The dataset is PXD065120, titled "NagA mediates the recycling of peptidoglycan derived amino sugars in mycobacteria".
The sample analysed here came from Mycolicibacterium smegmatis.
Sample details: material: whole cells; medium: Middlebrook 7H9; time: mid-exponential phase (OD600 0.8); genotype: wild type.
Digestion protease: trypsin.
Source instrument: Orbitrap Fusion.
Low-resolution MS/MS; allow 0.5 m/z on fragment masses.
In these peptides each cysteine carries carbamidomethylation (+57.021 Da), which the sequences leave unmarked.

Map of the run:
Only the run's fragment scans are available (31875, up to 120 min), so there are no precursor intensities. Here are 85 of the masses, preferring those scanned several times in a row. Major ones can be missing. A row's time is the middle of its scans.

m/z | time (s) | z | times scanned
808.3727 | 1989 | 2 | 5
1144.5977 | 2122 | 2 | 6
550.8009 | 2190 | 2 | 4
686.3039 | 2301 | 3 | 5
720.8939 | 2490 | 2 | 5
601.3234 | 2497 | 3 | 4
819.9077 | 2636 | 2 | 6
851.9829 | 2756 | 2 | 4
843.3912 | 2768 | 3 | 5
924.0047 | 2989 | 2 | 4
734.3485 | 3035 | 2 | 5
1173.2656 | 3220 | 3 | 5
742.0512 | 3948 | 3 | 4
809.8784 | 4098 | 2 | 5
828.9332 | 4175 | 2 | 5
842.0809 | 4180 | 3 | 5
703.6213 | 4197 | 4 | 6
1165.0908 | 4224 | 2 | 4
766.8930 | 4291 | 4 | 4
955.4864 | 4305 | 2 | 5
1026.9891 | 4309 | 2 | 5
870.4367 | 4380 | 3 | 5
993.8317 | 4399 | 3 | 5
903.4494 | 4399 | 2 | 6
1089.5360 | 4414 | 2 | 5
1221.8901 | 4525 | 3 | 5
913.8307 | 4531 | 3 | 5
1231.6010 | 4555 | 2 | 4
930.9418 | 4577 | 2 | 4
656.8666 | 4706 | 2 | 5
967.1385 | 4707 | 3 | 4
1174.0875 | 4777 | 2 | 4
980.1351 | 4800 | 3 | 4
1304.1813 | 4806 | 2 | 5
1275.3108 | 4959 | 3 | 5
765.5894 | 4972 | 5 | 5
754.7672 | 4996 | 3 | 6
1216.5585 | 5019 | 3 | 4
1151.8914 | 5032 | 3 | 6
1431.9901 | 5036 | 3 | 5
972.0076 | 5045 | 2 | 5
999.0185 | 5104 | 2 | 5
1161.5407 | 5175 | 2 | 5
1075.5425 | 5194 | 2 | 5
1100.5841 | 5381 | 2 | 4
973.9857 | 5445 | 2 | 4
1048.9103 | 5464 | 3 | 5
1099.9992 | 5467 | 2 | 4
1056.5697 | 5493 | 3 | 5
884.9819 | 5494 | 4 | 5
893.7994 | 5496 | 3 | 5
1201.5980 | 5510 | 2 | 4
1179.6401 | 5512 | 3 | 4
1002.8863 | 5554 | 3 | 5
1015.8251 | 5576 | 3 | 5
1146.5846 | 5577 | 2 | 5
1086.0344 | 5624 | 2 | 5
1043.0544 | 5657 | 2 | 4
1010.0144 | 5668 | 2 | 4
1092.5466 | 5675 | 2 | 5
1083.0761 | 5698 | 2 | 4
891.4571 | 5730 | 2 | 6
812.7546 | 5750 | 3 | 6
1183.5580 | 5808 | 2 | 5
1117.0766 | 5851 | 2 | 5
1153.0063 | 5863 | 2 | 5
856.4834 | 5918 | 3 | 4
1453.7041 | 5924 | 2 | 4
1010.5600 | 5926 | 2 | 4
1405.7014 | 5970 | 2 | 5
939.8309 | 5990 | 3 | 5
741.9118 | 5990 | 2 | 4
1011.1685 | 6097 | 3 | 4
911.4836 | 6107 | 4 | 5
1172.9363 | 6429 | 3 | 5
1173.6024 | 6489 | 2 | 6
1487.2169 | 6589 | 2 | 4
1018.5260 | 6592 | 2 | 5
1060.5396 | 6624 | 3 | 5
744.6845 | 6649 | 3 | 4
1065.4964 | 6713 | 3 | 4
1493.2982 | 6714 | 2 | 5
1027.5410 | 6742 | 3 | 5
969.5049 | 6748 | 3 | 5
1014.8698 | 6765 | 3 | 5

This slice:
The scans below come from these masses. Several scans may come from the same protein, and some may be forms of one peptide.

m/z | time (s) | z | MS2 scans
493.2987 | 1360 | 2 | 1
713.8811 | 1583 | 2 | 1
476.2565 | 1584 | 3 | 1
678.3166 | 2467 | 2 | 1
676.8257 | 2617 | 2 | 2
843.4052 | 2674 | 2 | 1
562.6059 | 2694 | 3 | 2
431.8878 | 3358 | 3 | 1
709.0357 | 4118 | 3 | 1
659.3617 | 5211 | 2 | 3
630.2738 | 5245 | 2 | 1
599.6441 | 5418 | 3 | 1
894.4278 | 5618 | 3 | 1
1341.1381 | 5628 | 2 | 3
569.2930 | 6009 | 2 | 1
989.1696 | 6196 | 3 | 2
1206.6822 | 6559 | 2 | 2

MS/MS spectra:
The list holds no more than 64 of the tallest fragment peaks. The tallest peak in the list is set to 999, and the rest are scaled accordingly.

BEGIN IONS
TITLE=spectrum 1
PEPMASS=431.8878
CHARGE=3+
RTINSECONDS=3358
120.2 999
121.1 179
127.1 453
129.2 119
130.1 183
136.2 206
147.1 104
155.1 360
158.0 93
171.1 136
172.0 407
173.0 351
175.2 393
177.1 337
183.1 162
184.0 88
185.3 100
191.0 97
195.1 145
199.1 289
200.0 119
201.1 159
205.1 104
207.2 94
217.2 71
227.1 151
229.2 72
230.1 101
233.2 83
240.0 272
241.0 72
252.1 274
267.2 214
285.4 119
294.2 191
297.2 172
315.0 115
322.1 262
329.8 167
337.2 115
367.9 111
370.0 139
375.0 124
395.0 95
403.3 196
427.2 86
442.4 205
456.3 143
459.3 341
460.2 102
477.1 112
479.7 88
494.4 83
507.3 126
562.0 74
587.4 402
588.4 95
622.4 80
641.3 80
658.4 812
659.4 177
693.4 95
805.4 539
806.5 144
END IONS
ID: GNLGFFAQHFR
Confidence: 99%
Next best: nothing close
Source protein: Alpha/beta-fold C-C bond hydrolase (MSMEI_2827, I7G7R3)
Assignments:
120.2: immonium F
155.1: b2-NH3
172.0: b2
175.2: y1
230.1: y3²⁺
267.2: b3-H2O
294.2: y4²⁺
322.1: y2
329.8: y5²⁺
403.3: y6²⁺
459.3: y3
460.2: y3+i
477.1: y7²⁺
562.0: y9²⁺
587.4: y4
588.4: y4+i
641.3: y5-NH3
658.4: y5
659.4: y5+i
805.4: y6
806.5: y6+i

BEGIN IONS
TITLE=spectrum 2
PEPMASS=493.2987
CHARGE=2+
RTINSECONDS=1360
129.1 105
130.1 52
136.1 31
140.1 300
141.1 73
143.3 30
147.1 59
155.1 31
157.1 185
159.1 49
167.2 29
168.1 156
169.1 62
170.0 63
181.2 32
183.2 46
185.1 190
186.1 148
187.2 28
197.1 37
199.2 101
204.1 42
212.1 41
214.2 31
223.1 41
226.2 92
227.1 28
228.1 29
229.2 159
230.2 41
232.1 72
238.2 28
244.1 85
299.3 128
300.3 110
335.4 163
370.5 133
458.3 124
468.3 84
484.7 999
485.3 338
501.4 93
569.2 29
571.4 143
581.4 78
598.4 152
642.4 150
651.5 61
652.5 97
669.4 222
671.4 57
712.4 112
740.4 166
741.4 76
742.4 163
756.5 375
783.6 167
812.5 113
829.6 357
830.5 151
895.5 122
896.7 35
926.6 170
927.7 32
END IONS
ID: RSAAVLAAAR
Confidence: 99%
Next best: nothing close
Source protein: Aminotransferase/cysteine desulfurase (MSMEI_6196, I7GAN2)
Assignments:
129.1: a1
157.1: y1-H2O
226.2: b2-H2O
228.1: y2-H2O
229.2: y2-NH3
244.1: b2
335.4: b7²⁺
468.3: b5-NH3
484.7: precursor-H2O²⁺
485.3: b5
501.4: y5
581.4: b6-NH3
598.4: b6
651.5: b7-H2O
652.5: b7-NH3
669.4: b7
671.4: y7
712.4: a8
740.4: b8
741.4: b8+i
742.4: y8
812.5: y9-NH3
829.6: y9
830.5: y9+i

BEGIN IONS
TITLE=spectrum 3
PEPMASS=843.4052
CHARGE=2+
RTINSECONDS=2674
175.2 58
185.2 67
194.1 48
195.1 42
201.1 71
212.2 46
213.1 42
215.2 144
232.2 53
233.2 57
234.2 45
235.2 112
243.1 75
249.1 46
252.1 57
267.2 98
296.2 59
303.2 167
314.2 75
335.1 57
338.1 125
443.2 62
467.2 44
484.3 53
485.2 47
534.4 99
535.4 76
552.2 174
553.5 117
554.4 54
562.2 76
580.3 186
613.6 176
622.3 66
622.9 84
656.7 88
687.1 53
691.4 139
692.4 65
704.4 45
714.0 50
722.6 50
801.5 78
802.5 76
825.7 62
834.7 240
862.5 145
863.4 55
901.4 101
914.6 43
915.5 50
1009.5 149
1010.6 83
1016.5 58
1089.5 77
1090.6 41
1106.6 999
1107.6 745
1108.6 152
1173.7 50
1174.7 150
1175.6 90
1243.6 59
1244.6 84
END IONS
ID: EIAEHPFGNPNFTGR
Confidence: 99%
Next best: nothing close
Source protein: 5-carboxymethyl-2-hydroxymuconate delta-isomerase (MSMEG_2382, A0QUY6)
Assignments:
175.2: y1
215.2: a2
232.2: y2
243.1: b2
296.2: b3-H2O
314.2: b3
443.2: b4
552.2: a5
562.2: b5-H2O
580.3: b5
613.6: y11-H2O²⁺
622.3: y11²⁺
691.4: y6
692.4: y6+i
834.7: precursor-H2O²⁺
862.5: y8
1009.5: y9
1010.6: y9+i
1089.5: y10-NH3
1090.6: y10-NH3+i
1106.6: y10
1107.6: y10+i
1243.6: y11

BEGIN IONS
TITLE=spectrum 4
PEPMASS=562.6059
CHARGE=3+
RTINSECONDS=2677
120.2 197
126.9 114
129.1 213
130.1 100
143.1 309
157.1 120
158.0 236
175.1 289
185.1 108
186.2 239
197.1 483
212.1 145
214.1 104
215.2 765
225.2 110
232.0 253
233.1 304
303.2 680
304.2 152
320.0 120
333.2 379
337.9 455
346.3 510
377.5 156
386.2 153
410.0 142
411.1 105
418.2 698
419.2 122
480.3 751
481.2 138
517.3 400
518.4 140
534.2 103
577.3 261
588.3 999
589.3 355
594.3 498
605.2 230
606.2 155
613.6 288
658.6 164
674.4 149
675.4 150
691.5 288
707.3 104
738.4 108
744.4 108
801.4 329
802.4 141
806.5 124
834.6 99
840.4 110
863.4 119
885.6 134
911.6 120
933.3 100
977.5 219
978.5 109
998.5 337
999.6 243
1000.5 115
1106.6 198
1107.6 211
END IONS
Same neutral mass as scan 3, in a different charge state and at about the same time. Recurring here: that scan's y1, y2, y6 and y10.
ID: EIAEHPFGNPNFTGR
Confidence: 99%
Next best: nothing close
Source protein: 5-carboxymethyl-2-hydroxymuconate delta-isomerase (MSMEG_2382, A0QUY6)
Assignments:
120.2: immonium F
175.1: y1
214.1: y2-H2O
215.2: a2
225.2: b2-H2O
232.0: y2
333.2: y3
346.3: y6²⁺
480.3: y4
481.2: y4+i
594.3: y5
674.4: y6-NH3
691.5: y6
863.4: b8-H2O
1106.6: y10

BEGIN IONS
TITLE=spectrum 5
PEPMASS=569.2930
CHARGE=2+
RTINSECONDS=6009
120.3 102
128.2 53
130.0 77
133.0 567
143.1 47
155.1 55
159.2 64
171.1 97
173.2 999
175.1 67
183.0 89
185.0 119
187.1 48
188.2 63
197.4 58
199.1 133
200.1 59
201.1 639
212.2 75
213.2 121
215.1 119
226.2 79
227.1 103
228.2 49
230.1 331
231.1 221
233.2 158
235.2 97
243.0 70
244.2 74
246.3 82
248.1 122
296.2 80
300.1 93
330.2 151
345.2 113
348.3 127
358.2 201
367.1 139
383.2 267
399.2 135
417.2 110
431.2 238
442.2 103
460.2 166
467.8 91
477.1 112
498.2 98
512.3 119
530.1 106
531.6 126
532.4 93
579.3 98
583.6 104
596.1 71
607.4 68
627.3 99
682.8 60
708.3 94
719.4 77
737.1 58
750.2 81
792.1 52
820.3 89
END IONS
ID: TVLSFLTQDN
Confidence: 99%
Next best: nothing close
Source protein: Alpha/beta-fold C-C bond hydrolase (MSMEI_2827, I7G7R3)
Assignments:
133.0: y1
173.2: a2
183.0: b2-H2O
201.1: b2
230.1: y2-H2O or y4-H2O²⁺
248.1: y2
296.2: b3-H2O
358.2: y3-H2O
383.2: b4-H2O
477.1: y4
719.4: y6-H2O

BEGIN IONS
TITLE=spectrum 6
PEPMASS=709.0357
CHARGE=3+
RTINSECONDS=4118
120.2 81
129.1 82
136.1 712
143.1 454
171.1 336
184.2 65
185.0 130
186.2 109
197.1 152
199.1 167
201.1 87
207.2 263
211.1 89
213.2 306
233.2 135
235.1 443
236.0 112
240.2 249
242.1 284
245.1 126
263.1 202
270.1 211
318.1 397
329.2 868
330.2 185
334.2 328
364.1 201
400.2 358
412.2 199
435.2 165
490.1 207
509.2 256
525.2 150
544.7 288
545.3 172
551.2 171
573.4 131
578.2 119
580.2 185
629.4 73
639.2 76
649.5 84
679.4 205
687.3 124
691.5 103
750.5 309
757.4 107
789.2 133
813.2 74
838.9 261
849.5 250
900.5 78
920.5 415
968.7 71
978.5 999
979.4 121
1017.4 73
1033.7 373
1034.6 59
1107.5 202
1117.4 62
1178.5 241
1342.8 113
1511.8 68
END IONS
ID: STFLVDEDGKIAVAQYNVR
Confidence: 99%
Next best: nothing close
Source protein: thioredoxin-dependent peroxiredoxin (MSMEG_4753, A0R1H3)
Assignments:
120.2: immonium F
136.1: immonium Y
171.1: b2-H2O
318.1: b3-H2O
551.2: y4
639.2: b12²⁺
679.4: y5
750.5: y6
838.9: y15²⁺
849.5: y7
920.5: y8
1033.7: y9
1034.6: y9+i

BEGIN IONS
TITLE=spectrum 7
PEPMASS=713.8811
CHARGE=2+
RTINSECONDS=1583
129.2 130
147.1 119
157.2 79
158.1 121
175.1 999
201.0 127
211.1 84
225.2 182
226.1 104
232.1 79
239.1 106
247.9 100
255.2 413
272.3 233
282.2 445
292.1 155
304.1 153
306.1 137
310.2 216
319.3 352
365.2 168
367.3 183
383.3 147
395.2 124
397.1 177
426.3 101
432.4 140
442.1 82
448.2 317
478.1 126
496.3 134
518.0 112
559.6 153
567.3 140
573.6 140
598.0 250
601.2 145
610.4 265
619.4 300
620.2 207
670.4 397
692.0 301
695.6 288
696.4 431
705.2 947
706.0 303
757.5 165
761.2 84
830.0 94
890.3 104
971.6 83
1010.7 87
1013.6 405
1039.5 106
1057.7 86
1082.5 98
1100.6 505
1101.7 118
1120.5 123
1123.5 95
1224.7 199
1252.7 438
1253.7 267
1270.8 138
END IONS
ID: ATHSGFRPGVLER
Confidence: 99%
Next best: nothing close
Source protein: Hydrolase (MSMEG_2913, A0QWE5)
Assignments:
157.2: y1-H2O
158.1: y1-NH3
175.1: y1
282.2: a3
292.1: b3-H2O
304.1: y2
310.2: b3
397.1: b4
426.3: a5
559.6: y10²⁺
601.2: b6
670.4: y6
705.2: precursor-H2O²⁺
757.5: b7
1010.7: b10
1100.6: y10-NH3
1101.7: y10-NH3+i
1123.5: b11
1224.7: a12
1252.7: b12
1253.7: b12+i

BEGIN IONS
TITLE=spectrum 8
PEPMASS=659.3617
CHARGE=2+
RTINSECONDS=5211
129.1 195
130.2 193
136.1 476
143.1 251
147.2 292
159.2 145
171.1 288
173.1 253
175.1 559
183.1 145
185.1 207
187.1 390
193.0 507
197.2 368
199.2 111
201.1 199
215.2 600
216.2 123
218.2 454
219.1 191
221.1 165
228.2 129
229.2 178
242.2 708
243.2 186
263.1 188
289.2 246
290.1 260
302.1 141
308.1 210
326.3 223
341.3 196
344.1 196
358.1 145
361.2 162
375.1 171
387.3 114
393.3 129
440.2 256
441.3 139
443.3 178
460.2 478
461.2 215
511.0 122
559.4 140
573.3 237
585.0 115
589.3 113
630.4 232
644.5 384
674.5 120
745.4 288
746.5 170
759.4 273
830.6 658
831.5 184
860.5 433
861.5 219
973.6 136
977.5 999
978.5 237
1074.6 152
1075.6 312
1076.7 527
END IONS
ID: AAVVFADALGLDR
Confidence: 99%
Next best: nothing close
Source protein: Alpha/beta-fold C-C bond hydrolase (MSMEI_2827, I7G7R3)
Assignments:
143.1: b2
175.1: y1
242.2: b3
290.1: y2
341.3: b4
443.3: y4-NH3
460.2: y4
559.4: b6
573.3: y5
644.5: y6
745.4: b8
746.5: b8+i
759.4: y7
830.6: y8
831.5: y8+i
977.5: y9
978.5: y9+i
1076.7: y10

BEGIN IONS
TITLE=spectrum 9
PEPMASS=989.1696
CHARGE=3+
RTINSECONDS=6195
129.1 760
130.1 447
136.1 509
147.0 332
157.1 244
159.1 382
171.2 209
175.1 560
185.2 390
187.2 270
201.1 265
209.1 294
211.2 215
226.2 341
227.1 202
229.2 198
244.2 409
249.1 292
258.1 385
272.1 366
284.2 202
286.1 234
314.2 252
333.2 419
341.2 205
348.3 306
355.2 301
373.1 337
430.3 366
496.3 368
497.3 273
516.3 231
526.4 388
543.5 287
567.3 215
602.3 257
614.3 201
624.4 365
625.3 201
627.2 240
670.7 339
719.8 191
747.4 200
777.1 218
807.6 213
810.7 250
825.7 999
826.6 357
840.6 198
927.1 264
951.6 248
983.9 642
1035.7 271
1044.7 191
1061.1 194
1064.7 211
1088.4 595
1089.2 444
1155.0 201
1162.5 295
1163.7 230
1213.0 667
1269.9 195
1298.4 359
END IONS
ID: DKEGLTFPLLSDPDRSVLTAWGAYGEK
Confidence: 99%
Next best: nothing close
Source protein: thioredoxin-dependent peroxiredoxin (MSMEG_4753, A0R1H3)
Assignments:
129.1: y1-H2O
136.1: immonium Y
147.0: y1
159.1: immonium W
187.2: b3²⁺
226.2: b2-H2O
244.2: b2
272.1: b5²⁺
284.2: y5²⁺
333.2: y3
355.2: b3-H2O
373.1: b3
430.3: b4
496.3: y4
567.3: y5
624.4: y6
777.1: y14²⁺
825.7: y15²⁺
1088.4: y20²⁺

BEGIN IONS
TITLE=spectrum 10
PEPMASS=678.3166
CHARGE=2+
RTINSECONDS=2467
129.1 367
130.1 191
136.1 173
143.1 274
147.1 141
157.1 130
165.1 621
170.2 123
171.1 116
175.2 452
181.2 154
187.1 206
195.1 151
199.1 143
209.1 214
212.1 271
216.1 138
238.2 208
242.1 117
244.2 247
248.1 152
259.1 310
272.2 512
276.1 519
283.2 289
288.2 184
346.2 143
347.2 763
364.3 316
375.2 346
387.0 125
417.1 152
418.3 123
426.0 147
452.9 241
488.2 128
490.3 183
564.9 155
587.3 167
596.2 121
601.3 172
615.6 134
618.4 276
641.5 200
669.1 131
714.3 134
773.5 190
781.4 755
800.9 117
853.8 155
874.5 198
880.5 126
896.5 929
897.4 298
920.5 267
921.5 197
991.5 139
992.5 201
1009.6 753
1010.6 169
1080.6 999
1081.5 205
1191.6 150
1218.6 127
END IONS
ID: M[+15.9949]QAIDYQDSLR
Confidence: 99%
Next best: nothing close
Source protein: Alpha/beta-fold C-C bond hydrolase (MSMEI_2827, I7G7R3)
Assignments:
136.1: immonium Y
157.1: y1-H2O
175.2: y1
248.1: a2
259.1: b2-NH3
276.1: b2
288.2: y2
347.2: b3
375.2: y3
490.3: y4
601.3: y5-NH3
618.4: y5
781.4: y6
896.5: y7
897.4: y7+i
991.5: y8-H2O
992.5: y8-NH3
1009.6: y8
1010.6: y8+i
1080.6: y9
1081.5: y9+i
1191.6: y10-NH3

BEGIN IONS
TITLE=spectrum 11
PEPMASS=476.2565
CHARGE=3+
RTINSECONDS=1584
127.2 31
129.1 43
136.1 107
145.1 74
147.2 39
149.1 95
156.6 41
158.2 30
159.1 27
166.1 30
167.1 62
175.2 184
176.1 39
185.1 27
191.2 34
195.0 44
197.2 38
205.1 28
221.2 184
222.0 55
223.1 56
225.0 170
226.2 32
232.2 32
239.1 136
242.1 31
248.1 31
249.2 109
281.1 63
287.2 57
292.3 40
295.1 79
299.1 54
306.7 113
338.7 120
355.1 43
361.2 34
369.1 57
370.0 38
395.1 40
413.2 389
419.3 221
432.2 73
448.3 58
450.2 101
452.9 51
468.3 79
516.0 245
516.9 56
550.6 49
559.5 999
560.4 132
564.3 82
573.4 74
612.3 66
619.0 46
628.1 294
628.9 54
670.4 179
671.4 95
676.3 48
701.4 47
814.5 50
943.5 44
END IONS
Same neutral mass as scan 7, at another charge and at about the same time. Recurring here: scan 7's y1, y6 and y10²⁺.
ID: ATHSGFRPGVLER
Confidence: 95%
Next best: nothing close
Source protein: Hydrolase (MSMEG_2913, A0QWE5)
Assignments:
145.1: a2
175.2: y1
516.0: y9²⁺
559.5: y10²⁺
573.4: y5
628.1: y11²⁺
670.4: y6
671.4: y6+i

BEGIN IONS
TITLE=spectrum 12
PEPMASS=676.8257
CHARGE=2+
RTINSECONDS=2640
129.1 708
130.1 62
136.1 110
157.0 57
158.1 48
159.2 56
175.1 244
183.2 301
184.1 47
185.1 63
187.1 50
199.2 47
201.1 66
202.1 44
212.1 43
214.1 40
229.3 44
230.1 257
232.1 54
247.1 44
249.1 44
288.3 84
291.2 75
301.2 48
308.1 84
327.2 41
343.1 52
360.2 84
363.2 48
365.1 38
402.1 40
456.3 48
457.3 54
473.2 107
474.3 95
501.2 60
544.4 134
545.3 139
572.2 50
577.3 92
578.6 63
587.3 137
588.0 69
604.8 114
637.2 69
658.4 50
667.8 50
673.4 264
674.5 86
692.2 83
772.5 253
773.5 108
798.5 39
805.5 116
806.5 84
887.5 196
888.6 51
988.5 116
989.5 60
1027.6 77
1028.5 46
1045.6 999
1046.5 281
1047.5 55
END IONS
ID: QYQQLSVDDTR
Confidence: 60%
Next best: other - 40%
Source protein: Hydrolase (MSMEG_2913, A0QWE5), if the peptide is right
Assignments:
136.1: immonium Y
157.0: y1-H2O
175.1: y1
402.1: b3-H2O
587.3: y5-H2O
667.8: precursor-H2O²⁺
692.2: y6
805.5: y7

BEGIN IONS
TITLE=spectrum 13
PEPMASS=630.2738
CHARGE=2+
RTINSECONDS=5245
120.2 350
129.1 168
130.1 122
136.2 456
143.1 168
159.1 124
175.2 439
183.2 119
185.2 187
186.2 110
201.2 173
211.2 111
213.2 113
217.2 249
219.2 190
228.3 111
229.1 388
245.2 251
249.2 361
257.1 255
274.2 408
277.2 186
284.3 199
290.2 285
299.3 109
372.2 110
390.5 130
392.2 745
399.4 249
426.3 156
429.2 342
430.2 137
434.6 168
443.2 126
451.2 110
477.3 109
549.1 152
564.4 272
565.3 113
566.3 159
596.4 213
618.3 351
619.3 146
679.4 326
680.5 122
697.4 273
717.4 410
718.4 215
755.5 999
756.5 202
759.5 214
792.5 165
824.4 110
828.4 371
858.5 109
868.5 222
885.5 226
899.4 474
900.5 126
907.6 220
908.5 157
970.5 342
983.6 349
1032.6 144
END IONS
ID: AAFAAMMEMMR
Confidence: 99%
Next best: nothing close
Source protein: Alpha/beta-fold C-C bond hydrolase (MSMEI_2827, I7G7R3)
Assignments:
120.2: immonium F
143.1: b2
175.2: y1
290.2: b3
566.3: y4
697.4: y5
828.4: y6
899.4: y7
900.5: y7+i
970.5: y8

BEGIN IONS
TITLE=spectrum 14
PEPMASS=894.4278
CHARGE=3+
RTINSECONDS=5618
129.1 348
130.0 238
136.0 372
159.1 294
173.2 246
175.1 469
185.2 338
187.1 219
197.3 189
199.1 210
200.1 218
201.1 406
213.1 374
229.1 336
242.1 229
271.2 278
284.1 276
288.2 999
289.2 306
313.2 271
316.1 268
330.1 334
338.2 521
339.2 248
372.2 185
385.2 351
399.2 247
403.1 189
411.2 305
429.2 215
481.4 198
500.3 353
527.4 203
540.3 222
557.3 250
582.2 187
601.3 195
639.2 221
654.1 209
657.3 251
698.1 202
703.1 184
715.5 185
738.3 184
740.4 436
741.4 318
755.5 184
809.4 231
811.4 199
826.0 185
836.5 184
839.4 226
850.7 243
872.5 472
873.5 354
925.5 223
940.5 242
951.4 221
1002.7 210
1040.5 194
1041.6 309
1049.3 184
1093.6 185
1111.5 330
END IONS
ID: LQAGDTAPAFSLPDADGNTVSLSDYR
Confidence: 99%
Next best: nothing close
Source protein: thioredoxin-dependent peroxiredoxin (MSMEG_4753, A0R1H3)
Assignments:
136.0: immonium Y
175.1: y1
242.1: b2
313.2: b3
338.2: y2
540.3: y4
639.2: b7-H2O
657.3: b7
740.4: y6
755.5: y14²⁺
839.4: y7
940.5: y8
1111.5: y10

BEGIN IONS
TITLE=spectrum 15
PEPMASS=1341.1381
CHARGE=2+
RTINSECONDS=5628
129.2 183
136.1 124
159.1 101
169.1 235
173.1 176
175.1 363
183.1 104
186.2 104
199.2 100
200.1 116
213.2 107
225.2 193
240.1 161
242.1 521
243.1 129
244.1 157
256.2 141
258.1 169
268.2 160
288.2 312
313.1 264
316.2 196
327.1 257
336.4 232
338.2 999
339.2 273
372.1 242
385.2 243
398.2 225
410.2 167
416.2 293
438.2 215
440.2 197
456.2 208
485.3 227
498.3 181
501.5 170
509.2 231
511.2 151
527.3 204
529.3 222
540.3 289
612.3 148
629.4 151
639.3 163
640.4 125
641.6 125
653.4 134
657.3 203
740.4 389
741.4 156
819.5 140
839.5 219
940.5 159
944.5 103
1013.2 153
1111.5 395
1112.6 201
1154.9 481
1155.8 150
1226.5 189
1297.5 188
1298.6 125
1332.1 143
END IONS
The same neutral mass as scan 14, at another charge and at about the same time. Recurring here: scan 14's b7, y1, y2, y4, y6, y7, y8 and y10.
ID: LQAGDTAPAFSLPDADGNTVSLSDYR
Confidence: 99%
Next best: nothing close
Source protein: thioredoxin-dependent peroxiredoxin (MSMEG_4753, A0R1H3)
Assignments:
136.1: immonium Y
175.1: y1
225.2: b2-NH3
242.1: b2
313.1: b3
338.2: y2
485.3: b5
540.3: y4
629.4: a7
639.3: b7-H2O
653.4: y5
657.3: b7
740.4: y6
741.4: y6+i
839.5: y7
940.5: y8
944.5: a10
1013.2: y19²⁺
1111.5: y10
1112.6: y10+i
1226.5: y11
1297.5: y12
1298.6: y12+i
1332.1: precursor-H2O²⁺

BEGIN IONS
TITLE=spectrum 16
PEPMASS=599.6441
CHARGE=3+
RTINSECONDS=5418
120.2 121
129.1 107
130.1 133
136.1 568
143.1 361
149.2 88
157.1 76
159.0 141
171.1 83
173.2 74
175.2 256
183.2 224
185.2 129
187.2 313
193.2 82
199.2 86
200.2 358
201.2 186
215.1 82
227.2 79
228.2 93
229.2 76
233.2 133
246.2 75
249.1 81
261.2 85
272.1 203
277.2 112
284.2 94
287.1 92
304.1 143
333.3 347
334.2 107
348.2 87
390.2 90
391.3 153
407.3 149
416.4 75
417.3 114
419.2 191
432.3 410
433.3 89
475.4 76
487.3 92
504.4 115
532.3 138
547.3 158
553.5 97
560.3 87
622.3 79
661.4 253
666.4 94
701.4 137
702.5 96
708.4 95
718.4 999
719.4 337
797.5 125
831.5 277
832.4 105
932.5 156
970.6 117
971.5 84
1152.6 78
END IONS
ID: AAEFILGYTIGNDVSAR
Confidence: 99%
Next best: nothing close
Source protein: 5-carboxymethyl-2-hydroxymuconate delta-isomerase (MSMEG_2382, A0QUY6)
Assignments:
120.2: immonium F
136.1: immonium Y
143.1: b2
157.1: y1-H2O
175.2: y1
228.2: y2-H2O
246.2: y2
272.1: b3
333.3: y3
391.3: a4
407.3: y8-H2O²⁺
416.4: y8²⁺
419.2: b4
432.3: y4
532.3: b5
547.3: y5
661.4: y6
718.4: y7
719.4: y7+i
831.5: y8
832.4: y8+i
932.5: y9
1152.6: y11

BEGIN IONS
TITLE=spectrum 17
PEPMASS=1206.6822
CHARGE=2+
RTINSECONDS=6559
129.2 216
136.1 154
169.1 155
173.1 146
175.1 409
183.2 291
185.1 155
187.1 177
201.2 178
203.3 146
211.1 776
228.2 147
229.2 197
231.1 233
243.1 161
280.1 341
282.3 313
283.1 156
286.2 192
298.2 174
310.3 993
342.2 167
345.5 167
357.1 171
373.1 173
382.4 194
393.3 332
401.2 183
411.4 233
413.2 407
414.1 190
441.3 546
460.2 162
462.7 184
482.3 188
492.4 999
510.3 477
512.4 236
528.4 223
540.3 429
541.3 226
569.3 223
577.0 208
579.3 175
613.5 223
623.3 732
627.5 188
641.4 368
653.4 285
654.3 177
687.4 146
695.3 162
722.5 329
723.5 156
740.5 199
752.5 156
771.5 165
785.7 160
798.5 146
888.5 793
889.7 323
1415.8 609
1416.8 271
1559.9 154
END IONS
ID: SLPLVMVIGSPETSIPVLSFAVR
Confidence: 99%
Next best: nothing close
Source protein: Aminotransferase/cysteine desulfurase (MSMEI_6196, I7GAN2)
Assignments:
173.1: a2
175.1: y1
183.2: b2-H2O
201.2: b2
280.1: b3-H2O
298.2: b3
393.3: b4-H2O
411.4: b4
482.3: a5
492.4: y4 or b5-H2O
510.3: b5
579.3: y5
613.5: a6
623.3: b6-H2O
641.4: b6
722.5: b7-H2O
723.5: b7-H2O+i
740.5: b7
888.5: y8
889.7: y8+i
1415.8: y13
1416.8: y13+i
1559.9: y15

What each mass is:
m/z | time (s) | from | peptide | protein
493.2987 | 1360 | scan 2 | RSAAVLAAAR | Aminotransferase/cysteine desulfurase (I7GAN2)
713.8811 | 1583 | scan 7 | ATHSGFRPGVLER | Hydrolase (A0QWE5)
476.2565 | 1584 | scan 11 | ATHSGFRPGVLER | Hydrolase (A0QWE5)
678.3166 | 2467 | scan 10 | M[+15.9949]QAIDYQDSLR | Alpha/beta-fold C-C bond hydrolase (I7G7R3)
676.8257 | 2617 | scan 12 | QYQQLSVDDTR (uncertain) | Hydrolase (A0QWE5), if the peptide is right
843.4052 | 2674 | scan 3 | EIAEHPFGNPNFTGR | 5-carboxymethyl-2-hydroxymuconate delta-isomerase (A0QUY6)
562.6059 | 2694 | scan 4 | EIAEHPFGNPNFTGR | 5-carboxymethyl-2-hydroxymuconate delta-isomerase (A0QUY6)
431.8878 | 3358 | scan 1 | GNLGFFAQHFR | Alpha/beta-fold C-C bond hydrolase (I7G7R3)
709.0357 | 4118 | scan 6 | STFLVDEDGKIAVAQYNVR | thioredoxin-dependent peroxiredoxin (A0R1H3)
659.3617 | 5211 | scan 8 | AAVVFADALGLDR | Alpha/beta-fold C-C bond hydrolase (I7G7R3)
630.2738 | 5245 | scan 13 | AAFAAMMEMMR | Alpha/beta-fold C-C bond hydrolase (I7G7R3)
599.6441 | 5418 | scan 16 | AAEFILGYTIGNDVSAR | 5-carboxymethyl-2-hydroxymuconate delta-isomerase (A0QUY6)
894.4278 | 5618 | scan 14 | LQAGDTAPAFSLPDADGNTVSLSDYR | thioredoxin-dependent peroxiredoxin (A0R1H3)
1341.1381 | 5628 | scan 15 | LQAGDTAPAFSLPDADGNTVSLSDYR | thioredoxin-dependent peroxiredoxin (A0R1H3)
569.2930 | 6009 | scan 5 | TVLSFLTQDN | Alpha/beta-fold C-C bond hydrolase (I7G7R3)
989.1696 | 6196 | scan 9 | DKEGLTFPLLSDPDRSVLTAWGAYGEK | thioredoxin-dependent peroxiredoxin (A0R1H3)
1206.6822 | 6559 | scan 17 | SLPLVMVIGSPETSIPVLSFAVR | Aminotransferase/cysteine desulfurase (I7GAN2)

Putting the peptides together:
- Scans 1, 5, 8, 10 and 13: 5 peptides of Alpha/beta-fold C-C bond hydrolase (MSMEI_2827, I7G7R3). These scans cover residues 13-23, 61-71, 97-109, 212-222 and 289-298 of its 298 residues.
- Scans 2 and 17: 2 peptides of Aminotransferase/cysteine desulfurase (MSMEI_6196, I7GAN2). These scans cover residues 58-67 and 313-335 of its 398 residues.
- Scans 3, 4 and 16: 2 peptides of 5-carboxymethyl-2-hydroxymuconate delta-isomerase (MSMEG_2382, A0QUY6). These scans cover residues 28-42 and 130-146 of its 259 residues.
- Scans 6, 9, 14 and 15: 3 peptides of thioredoxin-dependent peroxiredoxin (MSMEG_4753, A0R1H3). These scans cover residues 7-32, 86-112 and 125-143 of its 157 residues.